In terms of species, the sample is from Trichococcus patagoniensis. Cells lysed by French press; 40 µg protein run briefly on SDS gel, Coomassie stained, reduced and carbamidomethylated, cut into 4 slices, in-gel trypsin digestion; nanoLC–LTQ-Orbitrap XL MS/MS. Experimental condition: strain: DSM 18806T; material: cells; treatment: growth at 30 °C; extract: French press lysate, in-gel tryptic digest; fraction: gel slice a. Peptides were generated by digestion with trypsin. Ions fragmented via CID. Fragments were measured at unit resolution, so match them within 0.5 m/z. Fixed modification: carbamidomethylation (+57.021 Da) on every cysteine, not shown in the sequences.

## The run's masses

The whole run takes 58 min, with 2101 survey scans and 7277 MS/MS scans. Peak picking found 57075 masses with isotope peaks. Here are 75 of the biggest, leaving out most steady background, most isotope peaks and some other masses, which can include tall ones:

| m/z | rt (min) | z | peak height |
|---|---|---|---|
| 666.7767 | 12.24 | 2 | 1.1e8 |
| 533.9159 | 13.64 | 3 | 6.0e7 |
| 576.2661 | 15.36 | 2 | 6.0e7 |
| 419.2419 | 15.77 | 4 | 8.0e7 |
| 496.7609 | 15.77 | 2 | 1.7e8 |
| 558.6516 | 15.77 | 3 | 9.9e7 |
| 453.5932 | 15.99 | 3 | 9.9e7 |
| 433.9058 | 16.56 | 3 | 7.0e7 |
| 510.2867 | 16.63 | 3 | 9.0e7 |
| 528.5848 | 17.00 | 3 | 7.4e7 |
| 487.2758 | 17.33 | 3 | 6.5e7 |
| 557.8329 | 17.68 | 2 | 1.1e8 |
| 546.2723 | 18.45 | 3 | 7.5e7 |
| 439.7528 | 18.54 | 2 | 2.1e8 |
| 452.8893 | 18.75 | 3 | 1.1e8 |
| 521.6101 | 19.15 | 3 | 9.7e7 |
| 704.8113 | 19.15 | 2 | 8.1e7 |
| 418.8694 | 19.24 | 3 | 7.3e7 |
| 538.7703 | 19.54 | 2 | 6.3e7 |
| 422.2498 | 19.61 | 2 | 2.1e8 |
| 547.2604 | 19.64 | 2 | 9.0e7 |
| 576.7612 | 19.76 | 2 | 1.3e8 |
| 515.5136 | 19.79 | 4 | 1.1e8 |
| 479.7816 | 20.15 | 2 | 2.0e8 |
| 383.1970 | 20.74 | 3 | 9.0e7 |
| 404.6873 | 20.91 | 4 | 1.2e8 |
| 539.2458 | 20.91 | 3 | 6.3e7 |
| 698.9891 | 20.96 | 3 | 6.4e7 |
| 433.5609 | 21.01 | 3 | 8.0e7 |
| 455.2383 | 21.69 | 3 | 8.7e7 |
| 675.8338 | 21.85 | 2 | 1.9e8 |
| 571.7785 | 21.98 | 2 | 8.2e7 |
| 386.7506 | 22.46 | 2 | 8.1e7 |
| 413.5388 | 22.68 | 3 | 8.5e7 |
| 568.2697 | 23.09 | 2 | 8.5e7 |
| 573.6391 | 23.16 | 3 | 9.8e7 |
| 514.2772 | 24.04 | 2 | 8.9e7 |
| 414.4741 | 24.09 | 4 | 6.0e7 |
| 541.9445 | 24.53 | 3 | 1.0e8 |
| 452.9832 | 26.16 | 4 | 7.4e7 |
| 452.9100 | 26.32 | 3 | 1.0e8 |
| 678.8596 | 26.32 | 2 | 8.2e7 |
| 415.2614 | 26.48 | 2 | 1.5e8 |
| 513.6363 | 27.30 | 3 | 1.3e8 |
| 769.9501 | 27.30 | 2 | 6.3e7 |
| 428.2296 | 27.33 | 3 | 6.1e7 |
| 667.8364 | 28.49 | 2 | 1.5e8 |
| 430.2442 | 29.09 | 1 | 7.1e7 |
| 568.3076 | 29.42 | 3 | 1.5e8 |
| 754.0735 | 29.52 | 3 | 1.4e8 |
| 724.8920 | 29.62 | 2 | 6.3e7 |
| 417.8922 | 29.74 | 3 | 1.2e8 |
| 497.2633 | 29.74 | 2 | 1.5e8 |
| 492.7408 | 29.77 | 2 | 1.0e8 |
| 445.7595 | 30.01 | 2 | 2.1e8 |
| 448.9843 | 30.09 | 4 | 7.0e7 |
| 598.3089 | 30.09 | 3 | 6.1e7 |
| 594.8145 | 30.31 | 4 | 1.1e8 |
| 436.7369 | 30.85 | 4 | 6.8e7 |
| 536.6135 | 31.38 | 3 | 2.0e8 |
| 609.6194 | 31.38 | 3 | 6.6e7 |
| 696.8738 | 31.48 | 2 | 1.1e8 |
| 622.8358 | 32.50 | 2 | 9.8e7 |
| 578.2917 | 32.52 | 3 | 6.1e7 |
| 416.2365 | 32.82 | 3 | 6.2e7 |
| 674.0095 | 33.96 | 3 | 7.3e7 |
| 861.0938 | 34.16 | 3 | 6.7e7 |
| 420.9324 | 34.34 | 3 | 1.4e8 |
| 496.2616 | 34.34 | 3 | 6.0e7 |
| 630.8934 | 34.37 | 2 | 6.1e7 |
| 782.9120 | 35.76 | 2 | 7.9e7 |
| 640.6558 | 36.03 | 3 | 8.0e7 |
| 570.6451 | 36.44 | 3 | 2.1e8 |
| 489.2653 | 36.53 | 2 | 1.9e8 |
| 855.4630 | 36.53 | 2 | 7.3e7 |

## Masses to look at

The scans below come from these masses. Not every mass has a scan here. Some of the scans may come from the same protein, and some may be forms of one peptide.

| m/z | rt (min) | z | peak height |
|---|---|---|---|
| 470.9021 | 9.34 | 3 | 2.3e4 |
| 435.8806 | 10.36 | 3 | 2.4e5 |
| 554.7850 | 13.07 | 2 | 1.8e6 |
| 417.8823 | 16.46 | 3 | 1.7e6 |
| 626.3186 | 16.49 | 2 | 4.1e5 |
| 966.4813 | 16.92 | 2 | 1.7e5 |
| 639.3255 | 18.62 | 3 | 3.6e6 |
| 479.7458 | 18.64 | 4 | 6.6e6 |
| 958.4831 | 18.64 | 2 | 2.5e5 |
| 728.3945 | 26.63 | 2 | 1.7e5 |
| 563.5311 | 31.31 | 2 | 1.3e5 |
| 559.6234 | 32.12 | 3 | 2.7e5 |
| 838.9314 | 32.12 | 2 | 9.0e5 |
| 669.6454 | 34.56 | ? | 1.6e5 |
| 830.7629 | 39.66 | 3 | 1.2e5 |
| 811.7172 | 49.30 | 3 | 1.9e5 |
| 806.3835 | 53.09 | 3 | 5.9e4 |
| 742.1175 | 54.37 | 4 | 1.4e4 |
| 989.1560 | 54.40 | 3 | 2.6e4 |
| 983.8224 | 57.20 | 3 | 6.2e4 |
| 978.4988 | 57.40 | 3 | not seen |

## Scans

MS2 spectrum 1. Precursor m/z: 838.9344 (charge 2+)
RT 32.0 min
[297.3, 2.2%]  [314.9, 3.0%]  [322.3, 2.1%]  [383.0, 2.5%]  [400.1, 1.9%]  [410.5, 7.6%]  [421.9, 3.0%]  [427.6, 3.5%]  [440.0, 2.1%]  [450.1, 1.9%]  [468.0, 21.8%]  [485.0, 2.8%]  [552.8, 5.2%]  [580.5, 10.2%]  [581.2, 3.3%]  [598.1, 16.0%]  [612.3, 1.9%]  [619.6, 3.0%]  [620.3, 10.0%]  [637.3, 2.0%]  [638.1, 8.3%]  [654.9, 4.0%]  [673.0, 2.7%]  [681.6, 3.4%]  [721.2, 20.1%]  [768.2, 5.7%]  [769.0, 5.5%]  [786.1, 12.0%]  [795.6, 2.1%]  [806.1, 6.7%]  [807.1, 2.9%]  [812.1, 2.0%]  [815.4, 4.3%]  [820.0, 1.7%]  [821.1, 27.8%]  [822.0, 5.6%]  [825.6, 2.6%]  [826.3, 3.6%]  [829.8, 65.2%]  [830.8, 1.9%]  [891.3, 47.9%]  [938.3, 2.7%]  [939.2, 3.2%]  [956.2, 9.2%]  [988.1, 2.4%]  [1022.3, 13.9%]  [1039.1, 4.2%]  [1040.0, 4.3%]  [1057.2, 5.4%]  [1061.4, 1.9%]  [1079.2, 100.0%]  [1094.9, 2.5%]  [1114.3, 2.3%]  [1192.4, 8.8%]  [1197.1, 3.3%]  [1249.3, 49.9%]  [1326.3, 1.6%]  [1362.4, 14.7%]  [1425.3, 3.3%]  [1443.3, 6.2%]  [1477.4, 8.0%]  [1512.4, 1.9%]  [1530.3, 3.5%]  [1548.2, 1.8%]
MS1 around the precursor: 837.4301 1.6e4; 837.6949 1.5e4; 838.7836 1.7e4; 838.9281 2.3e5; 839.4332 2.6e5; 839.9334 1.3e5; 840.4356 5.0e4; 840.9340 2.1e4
Possible sequences: {"QADIGIGMGITGTEVSK": "99%"}
Peaks accounted for: y11 = 1079.2 | precursor-H2O++ = 829.8 | y13 = 1249.3 | y9 = 891.3 | b5-NH3 = 468.0 | y7 = 721.2 | b6 = 598.1 | y14 = 1362.4 | y10 = 1022.3 | b8 = 786.1 | y6 = 620.3 | b10 = 956.2 | y12 = 1192.4 | b7-NH3 = 638.1 | y15 = 1477.4 | b8-H2O = 768.2 | b11 = 1057.2 | b9-NH3 = 826.3 | y14++ = 681.6 | b6-NH3 = 581.2 | b10-NH3 = 939.2 | b3 = 314.9 | b5 = 485.0 | b10-H2O = 938.3 | b12 = 1114.3 | y11-H2O = 1061.4 | b16-H2O = 1512.4

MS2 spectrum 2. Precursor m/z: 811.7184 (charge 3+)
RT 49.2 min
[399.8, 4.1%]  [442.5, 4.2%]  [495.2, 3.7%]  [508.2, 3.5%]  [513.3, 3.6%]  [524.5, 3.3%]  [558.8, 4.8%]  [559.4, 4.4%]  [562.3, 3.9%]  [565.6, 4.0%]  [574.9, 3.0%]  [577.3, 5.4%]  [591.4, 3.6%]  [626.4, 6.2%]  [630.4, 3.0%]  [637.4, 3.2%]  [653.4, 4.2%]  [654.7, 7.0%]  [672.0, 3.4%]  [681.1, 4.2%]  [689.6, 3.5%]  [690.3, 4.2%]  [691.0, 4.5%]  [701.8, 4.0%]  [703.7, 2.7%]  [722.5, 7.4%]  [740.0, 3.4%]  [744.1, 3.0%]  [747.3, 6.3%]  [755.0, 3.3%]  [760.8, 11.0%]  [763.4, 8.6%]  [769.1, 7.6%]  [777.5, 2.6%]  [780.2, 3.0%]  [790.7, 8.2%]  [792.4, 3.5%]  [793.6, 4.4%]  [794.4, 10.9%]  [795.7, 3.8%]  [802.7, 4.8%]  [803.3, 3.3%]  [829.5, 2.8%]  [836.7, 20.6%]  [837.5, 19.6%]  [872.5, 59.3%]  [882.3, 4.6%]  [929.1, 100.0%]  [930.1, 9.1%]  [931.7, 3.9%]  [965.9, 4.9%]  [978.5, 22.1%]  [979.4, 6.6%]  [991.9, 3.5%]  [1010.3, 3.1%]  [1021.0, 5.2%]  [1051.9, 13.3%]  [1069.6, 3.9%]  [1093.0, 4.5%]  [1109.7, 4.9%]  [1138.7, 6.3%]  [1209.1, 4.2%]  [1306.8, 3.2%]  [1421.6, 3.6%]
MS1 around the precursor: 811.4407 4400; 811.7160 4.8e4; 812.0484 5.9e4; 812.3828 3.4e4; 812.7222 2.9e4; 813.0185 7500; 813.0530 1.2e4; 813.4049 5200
Possible sequences: {"GASDM(+15.99)VLADDNFATIVHAVEEGR": "90%"}
Peaks accounted for: y17++ = 929.1 | y16++ = 872.5 | y18++ = 978.5 | y15++ = 836.7 | y19++ = 1051.9 | b15-H2O++ or b15-NH3++ = 760.8 | y21-H2O+++ or y21-NH3+++ = 763.4 | b6 = 577.3 | y20++ = 1109.7 | b7 = 690.3 | y11++ = 591.4

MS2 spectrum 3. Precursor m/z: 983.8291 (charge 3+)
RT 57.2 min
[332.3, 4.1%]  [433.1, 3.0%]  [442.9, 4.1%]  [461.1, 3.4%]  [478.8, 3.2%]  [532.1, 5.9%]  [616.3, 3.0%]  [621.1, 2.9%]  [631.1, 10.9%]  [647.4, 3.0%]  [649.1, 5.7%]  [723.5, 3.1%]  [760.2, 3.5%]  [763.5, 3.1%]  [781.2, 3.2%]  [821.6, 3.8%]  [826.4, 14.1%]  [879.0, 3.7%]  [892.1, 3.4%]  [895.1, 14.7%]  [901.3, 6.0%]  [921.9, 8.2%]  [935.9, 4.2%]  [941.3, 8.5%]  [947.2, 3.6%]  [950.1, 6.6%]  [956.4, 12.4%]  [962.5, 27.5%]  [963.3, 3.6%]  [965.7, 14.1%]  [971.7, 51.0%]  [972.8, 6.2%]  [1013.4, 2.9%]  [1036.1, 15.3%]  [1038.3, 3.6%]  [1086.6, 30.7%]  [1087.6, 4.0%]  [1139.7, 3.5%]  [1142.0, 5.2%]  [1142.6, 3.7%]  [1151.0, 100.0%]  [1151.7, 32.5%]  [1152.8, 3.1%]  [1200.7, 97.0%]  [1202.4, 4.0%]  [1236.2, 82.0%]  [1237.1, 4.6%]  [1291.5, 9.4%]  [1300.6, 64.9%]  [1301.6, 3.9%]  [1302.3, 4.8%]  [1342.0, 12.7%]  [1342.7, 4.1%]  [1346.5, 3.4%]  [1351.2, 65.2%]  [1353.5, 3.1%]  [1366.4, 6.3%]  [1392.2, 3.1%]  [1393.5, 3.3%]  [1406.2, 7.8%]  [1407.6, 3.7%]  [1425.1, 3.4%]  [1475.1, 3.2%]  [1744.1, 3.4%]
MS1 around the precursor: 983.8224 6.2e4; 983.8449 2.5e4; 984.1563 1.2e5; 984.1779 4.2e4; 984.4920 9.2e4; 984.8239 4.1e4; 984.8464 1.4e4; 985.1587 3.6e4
Possible sequences: {"M(+15.99)TTEAVETDLVFAGLIGMIDPERPEAK": "99%"}
Peaks accounted for: y21++ = 1151.0 | y22++ = 1200.7 | y23++ = 1236.2 | y25++ = 1351.2 | y24++ = 1300.6 | y20++ = 1086.6 | y19++ = 1036.1 | y7 = 826.4 | y25-H2O++ = 1342.0 | b6-H2O = 631.1 | y24-H2O++ = 1291.5 | y8 = 941.3 | y17++ = 921.9 | y25+++ = 901.3 | b5-H2O = 532.1 | b24++ = 1302.3 | b4-H2O = 461.1 | b12 = 1353.5 | y14++ = 763.5

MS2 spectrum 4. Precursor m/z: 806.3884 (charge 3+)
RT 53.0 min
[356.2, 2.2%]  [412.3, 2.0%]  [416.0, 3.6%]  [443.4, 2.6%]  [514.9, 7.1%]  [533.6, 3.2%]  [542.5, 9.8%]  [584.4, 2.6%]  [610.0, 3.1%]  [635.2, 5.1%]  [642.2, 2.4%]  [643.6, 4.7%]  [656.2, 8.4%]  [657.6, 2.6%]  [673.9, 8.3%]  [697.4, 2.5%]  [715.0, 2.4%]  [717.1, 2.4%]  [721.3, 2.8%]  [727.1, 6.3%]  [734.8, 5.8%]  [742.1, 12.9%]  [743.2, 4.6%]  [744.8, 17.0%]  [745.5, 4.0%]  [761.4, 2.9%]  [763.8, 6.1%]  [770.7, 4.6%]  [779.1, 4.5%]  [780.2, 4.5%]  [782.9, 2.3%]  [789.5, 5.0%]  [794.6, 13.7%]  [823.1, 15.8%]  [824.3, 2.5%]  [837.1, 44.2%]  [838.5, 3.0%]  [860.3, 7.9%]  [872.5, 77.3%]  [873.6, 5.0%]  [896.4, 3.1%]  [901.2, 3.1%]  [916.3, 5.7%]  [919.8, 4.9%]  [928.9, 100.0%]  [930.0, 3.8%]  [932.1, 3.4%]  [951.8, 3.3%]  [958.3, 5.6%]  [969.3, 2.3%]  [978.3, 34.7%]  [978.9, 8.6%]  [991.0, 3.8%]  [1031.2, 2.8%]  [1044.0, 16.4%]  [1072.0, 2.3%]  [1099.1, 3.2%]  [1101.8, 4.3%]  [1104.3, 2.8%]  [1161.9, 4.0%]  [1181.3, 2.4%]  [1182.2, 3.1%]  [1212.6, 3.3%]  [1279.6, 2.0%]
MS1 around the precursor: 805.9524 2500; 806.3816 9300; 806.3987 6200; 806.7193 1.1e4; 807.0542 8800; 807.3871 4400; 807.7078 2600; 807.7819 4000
Compared with scan 2, this peptide measures about 15.99 Da lighter. The peaks in common include that scan's y15++, y16++, y17++ and y18++. Shifted by that mass, divided by the ion's charge: that scan's y19++ to 1044.0.
Possible sequences: {"GASDMVLADDNFATIVHAVEEGR": "90%"}
Peaks accounted for: y17++ = 928.9 | y16++ = 872.5 | y15++ = 837.1 | y18++ = 978.3 | y19++ = 1044.0 | b7-H2O or y12-H2O++ = 656.2 | b9 = 860.3 | b8 = 745.5 | y8 = 896.4

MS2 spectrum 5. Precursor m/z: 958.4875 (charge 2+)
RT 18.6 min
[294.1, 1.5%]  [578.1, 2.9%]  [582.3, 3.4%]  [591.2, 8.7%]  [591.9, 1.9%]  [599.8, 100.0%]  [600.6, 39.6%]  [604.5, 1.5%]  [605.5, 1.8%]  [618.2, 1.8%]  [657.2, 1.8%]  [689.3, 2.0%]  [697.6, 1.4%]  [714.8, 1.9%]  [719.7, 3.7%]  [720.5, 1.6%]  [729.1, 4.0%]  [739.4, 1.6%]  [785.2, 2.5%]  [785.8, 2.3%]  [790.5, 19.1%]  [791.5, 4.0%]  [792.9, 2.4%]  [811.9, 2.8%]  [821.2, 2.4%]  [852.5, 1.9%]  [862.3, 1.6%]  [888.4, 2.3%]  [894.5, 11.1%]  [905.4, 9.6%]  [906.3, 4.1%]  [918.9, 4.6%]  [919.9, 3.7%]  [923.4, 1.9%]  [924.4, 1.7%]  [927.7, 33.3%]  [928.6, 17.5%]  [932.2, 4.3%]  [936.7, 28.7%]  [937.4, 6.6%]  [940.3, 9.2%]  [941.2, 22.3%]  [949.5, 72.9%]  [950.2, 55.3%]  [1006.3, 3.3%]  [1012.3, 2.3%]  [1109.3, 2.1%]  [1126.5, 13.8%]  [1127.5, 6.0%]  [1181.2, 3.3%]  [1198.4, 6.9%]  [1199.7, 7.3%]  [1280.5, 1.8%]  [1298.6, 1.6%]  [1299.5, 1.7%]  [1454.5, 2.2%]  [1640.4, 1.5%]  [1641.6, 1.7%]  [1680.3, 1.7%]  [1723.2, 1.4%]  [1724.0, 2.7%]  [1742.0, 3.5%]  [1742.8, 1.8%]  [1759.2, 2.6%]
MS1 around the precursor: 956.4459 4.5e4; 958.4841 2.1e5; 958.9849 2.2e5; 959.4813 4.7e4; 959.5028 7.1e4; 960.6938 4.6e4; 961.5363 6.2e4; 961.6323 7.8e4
Possible sequences: {"TVMITGDHRDTASAIATR": "99%"}
Peaks accounted for: y11++ = 599.8 | precursor-H2O++ = 949.5 | y8 = 790.5 | b10 = 1126.5 | y9 = 905.4 | y11-H2O++ or y11-NH3++ = 591.2 | a11 = 1199.7 | b10 isotope = 1127.5 | y9 isotope = 906.3 | y8 isotope = 791.5 | b14++ = 729.1 | b17 = 1742.0 | y15++ = 792.9 | y9-NH3 = 888.4 | b10-NH3 = 1109.3 | y7 = 689.3 | b17 isotope = 1742.8 | b12 = 1298.6

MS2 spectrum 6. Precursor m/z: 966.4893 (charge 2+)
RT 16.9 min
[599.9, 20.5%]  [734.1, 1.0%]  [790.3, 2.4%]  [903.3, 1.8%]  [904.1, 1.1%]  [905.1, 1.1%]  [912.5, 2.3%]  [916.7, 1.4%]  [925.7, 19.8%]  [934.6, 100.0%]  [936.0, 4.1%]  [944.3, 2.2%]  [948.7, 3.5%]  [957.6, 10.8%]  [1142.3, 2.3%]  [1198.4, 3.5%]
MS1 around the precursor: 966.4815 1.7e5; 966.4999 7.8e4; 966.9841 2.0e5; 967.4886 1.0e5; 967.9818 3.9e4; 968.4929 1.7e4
Relative to scan 5, this peptide measures about 16.00 Da heavier. The peaks in common include scan 5's y8 and y11++. Moved by the same mass: that scan's b10 to 1142.3.
Possible sequences: {"TVM(+15.99)ITGDHRDTASAIATR": "60%"}
Peaks accounted for: y11++ = 599.9 | precursor-H2O++ = 957.6 | y11 = 1198.4 | y8 = 790.3 | b10 = 1142.3 | b7 = 734.1

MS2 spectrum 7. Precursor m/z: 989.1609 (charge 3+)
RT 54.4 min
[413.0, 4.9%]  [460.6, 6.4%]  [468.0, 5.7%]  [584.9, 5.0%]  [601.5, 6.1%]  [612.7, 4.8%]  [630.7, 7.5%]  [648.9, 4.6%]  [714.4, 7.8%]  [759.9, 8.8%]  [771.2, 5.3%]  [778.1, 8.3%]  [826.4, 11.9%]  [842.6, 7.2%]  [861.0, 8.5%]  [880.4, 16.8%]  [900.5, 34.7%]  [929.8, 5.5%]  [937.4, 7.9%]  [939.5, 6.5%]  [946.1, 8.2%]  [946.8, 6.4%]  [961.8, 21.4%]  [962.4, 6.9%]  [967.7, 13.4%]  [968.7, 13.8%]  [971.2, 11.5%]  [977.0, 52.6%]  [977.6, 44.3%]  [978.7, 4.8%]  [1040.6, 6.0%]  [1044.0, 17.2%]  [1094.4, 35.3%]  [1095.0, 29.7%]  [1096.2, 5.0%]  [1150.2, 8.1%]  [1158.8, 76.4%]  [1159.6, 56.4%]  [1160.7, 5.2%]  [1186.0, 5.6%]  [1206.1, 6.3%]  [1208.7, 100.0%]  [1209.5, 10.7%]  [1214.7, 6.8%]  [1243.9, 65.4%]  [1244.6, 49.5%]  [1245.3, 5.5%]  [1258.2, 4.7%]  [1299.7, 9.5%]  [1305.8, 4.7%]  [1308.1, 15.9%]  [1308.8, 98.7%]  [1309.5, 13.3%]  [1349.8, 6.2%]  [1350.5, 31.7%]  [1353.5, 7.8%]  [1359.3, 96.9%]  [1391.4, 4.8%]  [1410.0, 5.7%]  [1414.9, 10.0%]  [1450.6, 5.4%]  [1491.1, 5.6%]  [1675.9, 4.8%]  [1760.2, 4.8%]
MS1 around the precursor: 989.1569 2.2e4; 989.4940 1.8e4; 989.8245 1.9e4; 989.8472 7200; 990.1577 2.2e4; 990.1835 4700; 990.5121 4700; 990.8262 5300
Relative to scan 3, the neutral mass is about 16.00 Da heavier. Recurring here: scan 3's b12 and y7. Shifted by that mass, divided by the ion's charge: scan 3's y19++ to 1044.0, y20++ to 1094.4, y21++ to 1158.8, y22++ to 1208.7, y23++ to 1243.9.
Possible sequences: {"M(+15.99)TTEAVETDLVFAGLIGM(+15.99)IDPERPEAK": "99%"}
Peaks accounted for: y22++ = 1208.7 | y24++ = 1308.8 | y25++ = 1359.3 | y21++ = 1158.8 | y23++ = 1243.9 | y18-H2O++ = 977.6 | y20++ = 1094.4 | y19++ = 1044.0 | y16++ = 880.4 | y7 = 826.4 | y24-H2O++ = 1299.7 | b7 = 778.1 | y21-H2O++ = 1150.2 | b12 = 1353.5 | y10++ = 601.5

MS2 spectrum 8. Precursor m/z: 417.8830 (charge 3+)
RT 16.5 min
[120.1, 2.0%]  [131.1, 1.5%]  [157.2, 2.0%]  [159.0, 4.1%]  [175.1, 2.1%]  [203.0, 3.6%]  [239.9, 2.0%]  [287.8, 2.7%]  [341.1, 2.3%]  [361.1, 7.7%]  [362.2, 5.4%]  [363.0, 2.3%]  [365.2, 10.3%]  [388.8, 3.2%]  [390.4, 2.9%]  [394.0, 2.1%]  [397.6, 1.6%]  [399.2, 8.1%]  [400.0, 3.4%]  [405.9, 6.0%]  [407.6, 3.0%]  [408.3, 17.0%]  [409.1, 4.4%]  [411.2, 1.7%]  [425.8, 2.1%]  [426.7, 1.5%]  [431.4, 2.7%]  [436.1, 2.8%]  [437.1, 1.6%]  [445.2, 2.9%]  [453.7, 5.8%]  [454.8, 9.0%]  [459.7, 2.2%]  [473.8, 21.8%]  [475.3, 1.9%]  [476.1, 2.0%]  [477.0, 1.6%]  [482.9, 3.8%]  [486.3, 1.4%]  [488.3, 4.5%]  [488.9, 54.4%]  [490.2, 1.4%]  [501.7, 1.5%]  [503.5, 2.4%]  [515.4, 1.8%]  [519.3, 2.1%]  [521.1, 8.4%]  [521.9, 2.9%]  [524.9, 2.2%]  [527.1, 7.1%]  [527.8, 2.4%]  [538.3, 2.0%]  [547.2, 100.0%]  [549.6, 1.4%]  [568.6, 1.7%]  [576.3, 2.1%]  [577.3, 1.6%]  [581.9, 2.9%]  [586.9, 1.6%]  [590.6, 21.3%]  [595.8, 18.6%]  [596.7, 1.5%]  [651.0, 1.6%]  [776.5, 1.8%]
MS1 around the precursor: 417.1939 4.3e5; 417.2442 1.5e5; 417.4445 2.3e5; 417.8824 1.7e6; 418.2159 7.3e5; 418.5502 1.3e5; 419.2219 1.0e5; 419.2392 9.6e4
Possible sequences: {"ASFGIEKESQR": "99%"}
Peaks accounted for: y9++ = 547.2 | y8++ = 473.8 | y10++ = 590.6 | y9+++ = 365.2 | b2 = 159.0 | y3 = 390.4 | y1 = 175.1 | y4 = 519.3 | imm F = 120.1

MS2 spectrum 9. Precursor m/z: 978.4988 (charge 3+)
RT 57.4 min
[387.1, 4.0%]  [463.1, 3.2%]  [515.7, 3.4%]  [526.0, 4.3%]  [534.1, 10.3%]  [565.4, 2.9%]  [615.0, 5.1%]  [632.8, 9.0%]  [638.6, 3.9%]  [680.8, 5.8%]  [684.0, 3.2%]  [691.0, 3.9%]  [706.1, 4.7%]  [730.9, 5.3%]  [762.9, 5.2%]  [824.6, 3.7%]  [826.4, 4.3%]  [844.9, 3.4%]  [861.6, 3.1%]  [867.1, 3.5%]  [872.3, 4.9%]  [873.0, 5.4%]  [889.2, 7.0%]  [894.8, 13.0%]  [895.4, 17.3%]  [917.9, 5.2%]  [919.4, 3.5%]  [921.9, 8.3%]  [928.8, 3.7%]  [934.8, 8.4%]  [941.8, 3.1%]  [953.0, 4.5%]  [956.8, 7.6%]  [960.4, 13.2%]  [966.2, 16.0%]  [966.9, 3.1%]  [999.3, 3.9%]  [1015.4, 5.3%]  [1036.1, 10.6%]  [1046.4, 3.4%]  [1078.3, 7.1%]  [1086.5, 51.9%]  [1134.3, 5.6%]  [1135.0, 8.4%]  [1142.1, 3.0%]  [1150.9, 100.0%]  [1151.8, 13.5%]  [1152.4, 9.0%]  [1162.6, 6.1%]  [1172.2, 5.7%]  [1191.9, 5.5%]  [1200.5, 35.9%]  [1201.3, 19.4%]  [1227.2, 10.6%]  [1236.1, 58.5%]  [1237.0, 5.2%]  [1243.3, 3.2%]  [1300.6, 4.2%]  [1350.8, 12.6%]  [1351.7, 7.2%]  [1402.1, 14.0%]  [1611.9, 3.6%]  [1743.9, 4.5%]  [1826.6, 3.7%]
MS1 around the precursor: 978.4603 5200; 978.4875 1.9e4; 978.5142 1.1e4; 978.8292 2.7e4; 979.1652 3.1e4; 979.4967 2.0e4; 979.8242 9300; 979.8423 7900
Against scan 3, the neutral mass is about 15.99 Da lighter. Recurring here: scan 3's y7, y17++, y19++, y20++, y21++, y22++, y23++ and y24++.
Possible sequences: {"MTTEAVETDLVFAGLIGMIDPERPEAK": "99%"}
Peaks accounted for: y21++ = 1150.9 | y23++ = 1236.1 | y20++ = 1086.5 | y22++ = 1200.5 | y26++ = 1402.1 | b9-H2O = 960.4 | y23-H2O++ = 1227.2 | y19++ = 1036.1 | b5 = 534.1 | y26+++ = 934.8 | y17++ = 921.9 | y16 = 1743.9 | y7 = 826.4 | y24++ = 1300.6 | y23+++ = 824.6 | b4 = 463.1 | y21-H2O++ = 1142.1

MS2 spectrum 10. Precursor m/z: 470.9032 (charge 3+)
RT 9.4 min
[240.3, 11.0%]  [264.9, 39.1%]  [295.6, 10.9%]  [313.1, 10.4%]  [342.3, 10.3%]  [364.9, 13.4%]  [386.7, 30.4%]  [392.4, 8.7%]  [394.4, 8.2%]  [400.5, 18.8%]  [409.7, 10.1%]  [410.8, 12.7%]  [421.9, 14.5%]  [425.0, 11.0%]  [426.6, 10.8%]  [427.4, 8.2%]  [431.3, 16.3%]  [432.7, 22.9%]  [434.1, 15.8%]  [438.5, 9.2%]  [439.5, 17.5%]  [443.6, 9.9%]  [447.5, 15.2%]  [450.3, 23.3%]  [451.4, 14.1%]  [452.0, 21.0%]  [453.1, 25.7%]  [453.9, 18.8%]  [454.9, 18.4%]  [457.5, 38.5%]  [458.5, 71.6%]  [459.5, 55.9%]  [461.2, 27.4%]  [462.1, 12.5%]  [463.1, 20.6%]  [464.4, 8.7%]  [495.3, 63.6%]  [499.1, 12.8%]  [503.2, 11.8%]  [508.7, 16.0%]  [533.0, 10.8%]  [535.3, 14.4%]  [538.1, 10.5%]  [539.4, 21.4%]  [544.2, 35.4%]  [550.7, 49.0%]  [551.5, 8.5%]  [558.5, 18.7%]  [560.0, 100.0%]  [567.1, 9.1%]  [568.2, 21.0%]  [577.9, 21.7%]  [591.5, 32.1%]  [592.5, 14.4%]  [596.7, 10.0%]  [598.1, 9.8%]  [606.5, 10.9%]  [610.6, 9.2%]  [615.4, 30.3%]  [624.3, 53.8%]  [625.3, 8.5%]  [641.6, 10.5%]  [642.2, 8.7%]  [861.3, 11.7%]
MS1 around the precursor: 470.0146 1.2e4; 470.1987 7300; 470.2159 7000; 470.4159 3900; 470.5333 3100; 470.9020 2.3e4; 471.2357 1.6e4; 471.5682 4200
Possible sequences: {"YEEKPTAADKMK": "99%"}
Peaks accounted for: y10++ = 560.0 | y9++ = 495.3 | y11++ = 624.3 | a2 = 264.9 | y8++ = 431.3 | b9++ or y4-H2O = 503.2 | y8 = 861.3

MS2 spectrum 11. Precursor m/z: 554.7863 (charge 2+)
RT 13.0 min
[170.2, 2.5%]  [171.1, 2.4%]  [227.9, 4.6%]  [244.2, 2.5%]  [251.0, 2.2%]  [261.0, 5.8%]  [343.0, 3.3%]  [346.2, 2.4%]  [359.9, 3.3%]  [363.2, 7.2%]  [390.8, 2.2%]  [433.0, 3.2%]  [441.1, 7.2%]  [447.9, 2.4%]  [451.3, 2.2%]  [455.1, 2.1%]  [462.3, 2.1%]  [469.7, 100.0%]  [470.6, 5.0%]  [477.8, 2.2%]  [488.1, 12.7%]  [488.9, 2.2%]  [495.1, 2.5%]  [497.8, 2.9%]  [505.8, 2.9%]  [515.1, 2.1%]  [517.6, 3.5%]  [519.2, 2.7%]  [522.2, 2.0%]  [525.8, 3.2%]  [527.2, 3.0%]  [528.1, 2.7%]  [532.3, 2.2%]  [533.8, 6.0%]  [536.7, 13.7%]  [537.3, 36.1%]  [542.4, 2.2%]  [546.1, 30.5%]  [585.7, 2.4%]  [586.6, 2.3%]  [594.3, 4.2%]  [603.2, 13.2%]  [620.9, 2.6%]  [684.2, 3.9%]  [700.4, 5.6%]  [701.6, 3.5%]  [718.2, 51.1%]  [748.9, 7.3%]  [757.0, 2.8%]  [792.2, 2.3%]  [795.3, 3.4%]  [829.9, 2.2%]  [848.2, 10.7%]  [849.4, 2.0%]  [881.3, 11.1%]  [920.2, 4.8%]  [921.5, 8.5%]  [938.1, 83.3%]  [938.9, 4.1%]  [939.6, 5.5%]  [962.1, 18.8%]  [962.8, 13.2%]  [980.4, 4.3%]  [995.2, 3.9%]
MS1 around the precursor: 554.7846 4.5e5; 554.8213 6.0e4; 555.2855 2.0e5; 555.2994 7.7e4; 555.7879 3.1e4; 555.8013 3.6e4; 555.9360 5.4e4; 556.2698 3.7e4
Possible sequences: {"GIGYDDKVNK": "99%"}
Peaks accounted for: y8++ = 469.7 | y8 = 938.1 | y6 = 718.2 | b9 = 962.1 | y5 = 603.2 | y4 = 488.1 | y7 = 881.3 | b8 = 848.2 | y2 = 261.0 | y8-H2O = 920.2 | b3 = 227.9 | y3-NH3 = 343.0 | y4 isotope = 488.9

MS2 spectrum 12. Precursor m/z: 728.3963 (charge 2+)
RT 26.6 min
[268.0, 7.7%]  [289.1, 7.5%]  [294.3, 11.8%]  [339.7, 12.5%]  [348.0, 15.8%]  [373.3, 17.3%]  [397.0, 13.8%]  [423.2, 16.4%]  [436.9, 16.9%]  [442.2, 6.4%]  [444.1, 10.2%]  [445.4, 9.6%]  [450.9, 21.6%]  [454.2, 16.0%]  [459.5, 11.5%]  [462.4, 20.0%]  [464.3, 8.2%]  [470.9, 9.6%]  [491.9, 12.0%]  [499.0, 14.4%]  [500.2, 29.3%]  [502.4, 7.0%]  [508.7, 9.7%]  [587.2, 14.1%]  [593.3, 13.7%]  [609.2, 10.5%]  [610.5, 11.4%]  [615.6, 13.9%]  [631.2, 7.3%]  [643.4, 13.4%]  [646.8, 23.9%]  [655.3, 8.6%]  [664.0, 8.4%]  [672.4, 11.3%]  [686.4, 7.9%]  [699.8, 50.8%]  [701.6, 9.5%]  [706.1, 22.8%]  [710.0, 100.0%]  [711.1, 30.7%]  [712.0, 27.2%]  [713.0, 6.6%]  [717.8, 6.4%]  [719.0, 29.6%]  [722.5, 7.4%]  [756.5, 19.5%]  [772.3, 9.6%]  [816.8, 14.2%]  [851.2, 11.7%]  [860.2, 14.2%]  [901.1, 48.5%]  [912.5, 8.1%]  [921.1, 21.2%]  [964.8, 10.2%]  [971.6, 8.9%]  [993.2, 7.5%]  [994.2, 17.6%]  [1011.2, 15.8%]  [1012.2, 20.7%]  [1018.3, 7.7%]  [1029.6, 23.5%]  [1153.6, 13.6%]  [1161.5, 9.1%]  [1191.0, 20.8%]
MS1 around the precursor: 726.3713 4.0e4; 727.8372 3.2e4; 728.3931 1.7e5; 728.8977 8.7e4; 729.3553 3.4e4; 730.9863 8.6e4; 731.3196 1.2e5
Possible sequences: {"LIAEKEFYSTVR": "90%"}
Peaks accounted for: y7 = 901.1 | y8 = 1029.6 | y4 = 462.4 | y4-H2O = 444.1 | y6 = 772.3 | y7-H2O++ = 442.2

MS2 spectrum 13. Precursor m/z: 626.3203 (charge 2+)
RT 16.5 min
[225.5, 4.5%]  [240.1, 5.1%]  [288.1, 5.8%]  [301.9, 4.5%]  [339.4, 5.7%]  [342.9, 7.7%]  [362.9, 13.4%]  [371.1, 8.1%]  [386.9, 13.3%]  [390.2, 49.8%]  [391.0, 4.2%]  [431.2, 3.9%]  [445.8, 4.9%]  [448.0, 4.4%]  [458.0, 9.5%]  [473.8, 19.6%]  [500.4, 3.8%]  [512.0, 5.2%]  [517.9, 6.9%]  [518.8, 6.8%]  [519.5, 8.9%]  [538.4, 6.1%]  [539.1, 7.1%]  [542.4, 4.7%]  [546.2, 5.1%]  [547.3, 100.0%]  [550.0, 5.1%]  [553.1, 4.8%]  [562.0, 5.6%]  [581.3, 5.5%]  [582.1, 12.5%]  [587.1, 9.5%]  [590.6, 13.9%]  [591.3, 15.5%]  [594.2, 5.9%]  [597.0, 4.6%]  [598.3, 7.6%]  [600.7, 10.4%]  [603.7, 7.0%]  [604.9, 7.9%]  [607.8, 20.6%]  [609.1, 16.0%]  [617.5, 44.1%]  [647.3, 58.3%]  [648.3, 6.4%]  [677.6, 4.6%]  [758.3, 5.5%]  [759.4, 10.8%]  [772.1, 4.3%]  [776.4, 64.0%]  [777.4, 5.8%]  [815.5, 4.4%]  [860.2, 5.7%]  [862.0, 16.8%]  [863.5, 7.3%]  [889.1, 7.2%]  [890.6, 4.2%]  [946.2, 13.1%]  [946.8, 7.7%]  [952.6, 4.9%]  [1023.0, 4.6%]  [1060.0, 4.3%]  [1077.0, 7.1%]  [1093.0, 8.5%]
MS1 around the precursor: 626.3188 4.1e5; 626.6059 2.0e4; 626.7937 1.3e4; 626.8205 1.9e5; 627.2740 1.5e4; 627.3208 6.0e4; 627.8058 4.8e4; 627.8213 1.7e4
The same neutral mass as scan 8, at another charge and at about the same time. The peaks in common include scan 8's y3, y4, y8++ and y9++.
Possible sequences: {"ASFGIEKESQR": "99%"}
Peaks accounted for: y9++ = 547.3 | y6 = 776.4 | y5 = 647.3 | y3 = 390.2 | precursor-H2O++ = 617.5 | y8++ = 473.8 | b4 = 362.9 | y8 = 946.2 | y6-NH3 = 759.4 | b6-H2O = 587.1 | b5-H2O = 458.0 | y4 = 519.5 | y5 isotope = 648.3 | y6 isotope = 777.4 | b3-H2O = 288.1 | y6-H2O = 758.3 | y3 isotope = 391.0

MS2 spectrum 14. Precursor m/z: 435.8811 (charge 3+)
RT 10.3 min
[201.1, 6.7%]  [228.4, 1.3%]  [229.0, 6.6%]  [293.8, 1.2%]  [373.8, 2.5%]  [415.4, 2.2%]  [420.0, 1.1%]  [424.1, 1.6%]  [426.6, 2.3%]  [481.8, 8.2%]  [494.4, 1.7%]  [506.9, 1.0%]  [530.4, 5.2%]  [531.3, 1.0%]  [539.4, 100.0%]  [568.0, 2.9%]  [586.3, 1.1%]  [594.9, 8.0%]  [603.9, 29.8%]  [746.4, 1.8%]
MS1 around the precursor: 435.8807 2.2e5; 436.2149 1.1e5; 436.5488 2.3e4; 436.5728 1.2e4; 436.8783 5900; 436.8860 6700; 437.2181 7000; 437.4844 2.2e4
Possible sequences: {"VEDSETNDLKR": "99%"}
Peaks accounted for: y9++ = 539.4 | y10++ = 603.9 | y8++ = 481.8 | y10-H2O++ = 594.9 | a2 = 201.1 | b2 = 229.0 | y9-H2O++ = 530.4 | y6++ = 373.8 | y6 = 746.4

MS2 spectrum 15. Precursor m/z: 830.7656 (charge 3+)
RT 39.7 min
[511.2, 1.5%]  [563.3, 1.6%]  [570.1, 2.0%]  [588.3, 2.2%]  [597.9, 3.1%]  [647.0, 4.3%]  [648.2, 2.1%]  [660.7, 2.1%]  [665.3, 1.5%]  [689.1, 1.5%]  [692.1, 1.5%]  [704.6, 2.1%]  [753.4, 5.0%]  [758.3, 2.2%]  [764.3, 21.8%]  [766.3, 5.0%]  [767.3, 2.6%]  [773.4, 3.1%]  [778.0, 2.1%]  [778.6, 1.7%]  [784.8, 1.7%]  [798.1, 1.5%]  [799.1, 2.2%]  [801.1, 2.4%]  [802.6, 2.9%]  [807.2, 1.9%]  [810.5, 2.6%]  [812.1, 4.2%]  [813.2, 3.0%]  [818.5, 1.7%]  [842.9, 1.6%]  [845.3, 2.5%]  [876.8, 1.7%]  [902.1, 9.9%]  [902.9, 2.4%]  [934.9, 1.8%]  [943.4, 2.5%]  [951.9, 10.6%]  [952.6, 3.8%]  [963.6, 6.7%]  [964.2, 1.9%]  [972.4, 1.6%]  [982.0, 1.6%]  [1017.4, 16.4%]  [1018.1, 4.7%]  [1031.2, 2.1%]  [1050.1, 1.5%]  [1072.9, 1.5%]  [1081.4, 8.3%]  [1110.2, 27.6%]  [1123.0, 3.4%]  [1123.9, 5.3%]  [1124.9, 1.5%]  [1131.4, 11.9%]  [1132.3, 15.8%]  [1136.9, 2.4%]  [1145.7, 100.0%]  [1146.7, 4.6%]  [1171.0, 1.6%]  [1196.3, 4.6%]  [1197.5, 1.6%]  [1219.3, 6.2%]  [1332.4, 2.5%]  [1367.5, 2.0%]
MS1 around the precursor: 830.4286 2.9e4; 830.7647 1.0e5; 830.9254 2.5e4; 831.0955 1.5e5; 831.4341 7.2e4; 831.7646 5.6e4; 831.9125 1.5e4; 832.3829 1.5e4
Possible sequences: {"TVAGQMVNALGAGEDKTTWAASLAK": "90%"}
Peaks accounted for: y23++ = 1145.7 | y22++ = 1110.2 | y23+++ = 764.3 | y20++ = 1017.4 | y19++ = 951.9 | y18++ = 902.1 | y21++ = 1081.4 | y15++ = 753.4 | b6 = 588.3

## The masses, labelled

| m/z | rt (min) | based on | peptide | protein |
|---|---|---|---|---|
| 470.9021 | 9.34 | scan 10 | YEEKPTAADKMK | Uncharacterized protein (A0A2T5IQ44) |
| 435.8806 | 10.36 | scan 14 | VEDSETNDLKR | Uncharacterized protein (A0A2T5IQ44) |
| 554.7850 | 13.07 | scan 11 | GIGYDDKVNK | P-type Ca(2+) transporter (A0A2T5IMW7) |
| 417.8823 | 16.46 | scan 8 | ASFGIEKESQR | gshAB |
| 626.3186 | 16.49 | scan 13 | ASFGIEKESQR | gshAB |
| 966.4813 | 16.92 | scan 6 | TVM(+15.99)ITGDHRDTASAIATR (uncertain) | P-type Ca(2+) transporter (A0A2T5IMW7), if the peptide is right |
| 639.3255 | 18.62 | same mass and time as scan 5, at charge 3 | TVMITGDHRDTASAIATR | P-type Ca(2+) transporter (A0A2T5IMW7) |
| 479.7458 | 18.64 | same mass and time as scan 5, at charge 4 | TVMITGDHRDTASAIATR | P-type Ca(2+) transporter (A0A2T5IMW7) |
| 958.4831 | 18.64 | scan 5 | TVMITGDHRDTASAIATR | P-type Ca(2+) transporter (A0A2T5IMW7) |
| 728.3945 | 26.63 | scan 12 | LIAEKEFYSTVR | gshAB |
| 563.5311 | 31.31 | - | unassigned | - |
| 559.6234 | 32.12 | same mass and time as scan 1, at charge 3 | QADIGIGMGITGTEVSK | P-type Ca(2+) transporter (A0A2T5IMW7) |
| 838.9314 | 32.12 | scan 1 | QADIGIGMGITGTEVSK | P-type Ca(2+) transporter (A0A2T5IMW7) |
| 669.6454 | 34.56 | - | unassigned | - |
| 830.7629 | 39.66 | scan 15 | TVAGQMVNALGAGEDKTTWAASLAK | gshAB |
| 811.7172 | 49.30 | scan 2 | GASDM(+15.99)VLADDNFATIVHAVEEGR | P-type Ca(2+) transporter (A0A2T5IMW7) |
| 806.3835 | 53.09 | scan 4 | GASDMVLADDNFATIVHAVEEGR | P-type Ca(2+) transporter (A0A2T5IMW7) |
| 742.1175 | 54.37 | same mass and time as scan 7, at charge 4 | M(+15.99)TTEAVETDLVFAGLIGM(+15.99)IDPERPEAK | P-type Ca(2+) transporter (A0A2T5IMW7) |
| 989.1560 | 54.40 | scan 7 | M(+15.99)TTEAVETDLVFAGLIGM(+15.99)IDPERPEAK | P-type Ca(2+) transporter (A0A2T5IMW7) |
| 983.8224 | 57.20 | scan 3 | M(+15.99)TTEAVETDLVFAGLIGMIDPERPEAK | P-type Ca(2+) transporter (A0A2T5IMW7) |
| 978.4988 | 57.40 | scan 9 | MTTEAVETDLVFAGLIGMIDPERPEAK | P-type Ca(2+) transporter (A0A2T5IMW7) |

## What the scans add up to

- Scans 1, 2, 3, 4, 5, 7, 9 and 11: 5 peptides of P-type Ca(2+) transporter (C8U37_10563, A0A2T5IMW7). These scans cover residues 501-527, 540-557, 631-670 and 878-887 of its 890 residues. Scan 6 may belong here too.
- Scans 8, 12, 13 and 15: 3 peptides of Glutathione biosynthesis bifunctional protein GshAB (gshAB, A0A2T5IR92). These scans cover residues 21-31, 259-270 and 392-416 of its 764 residues.
- Scans 10 and 14: 2 peptides of Uncharacterized protein (C8U37_10257, A0A2T5IQ44). These scans cover residues 277-288 and 320-330 of its 858 residues.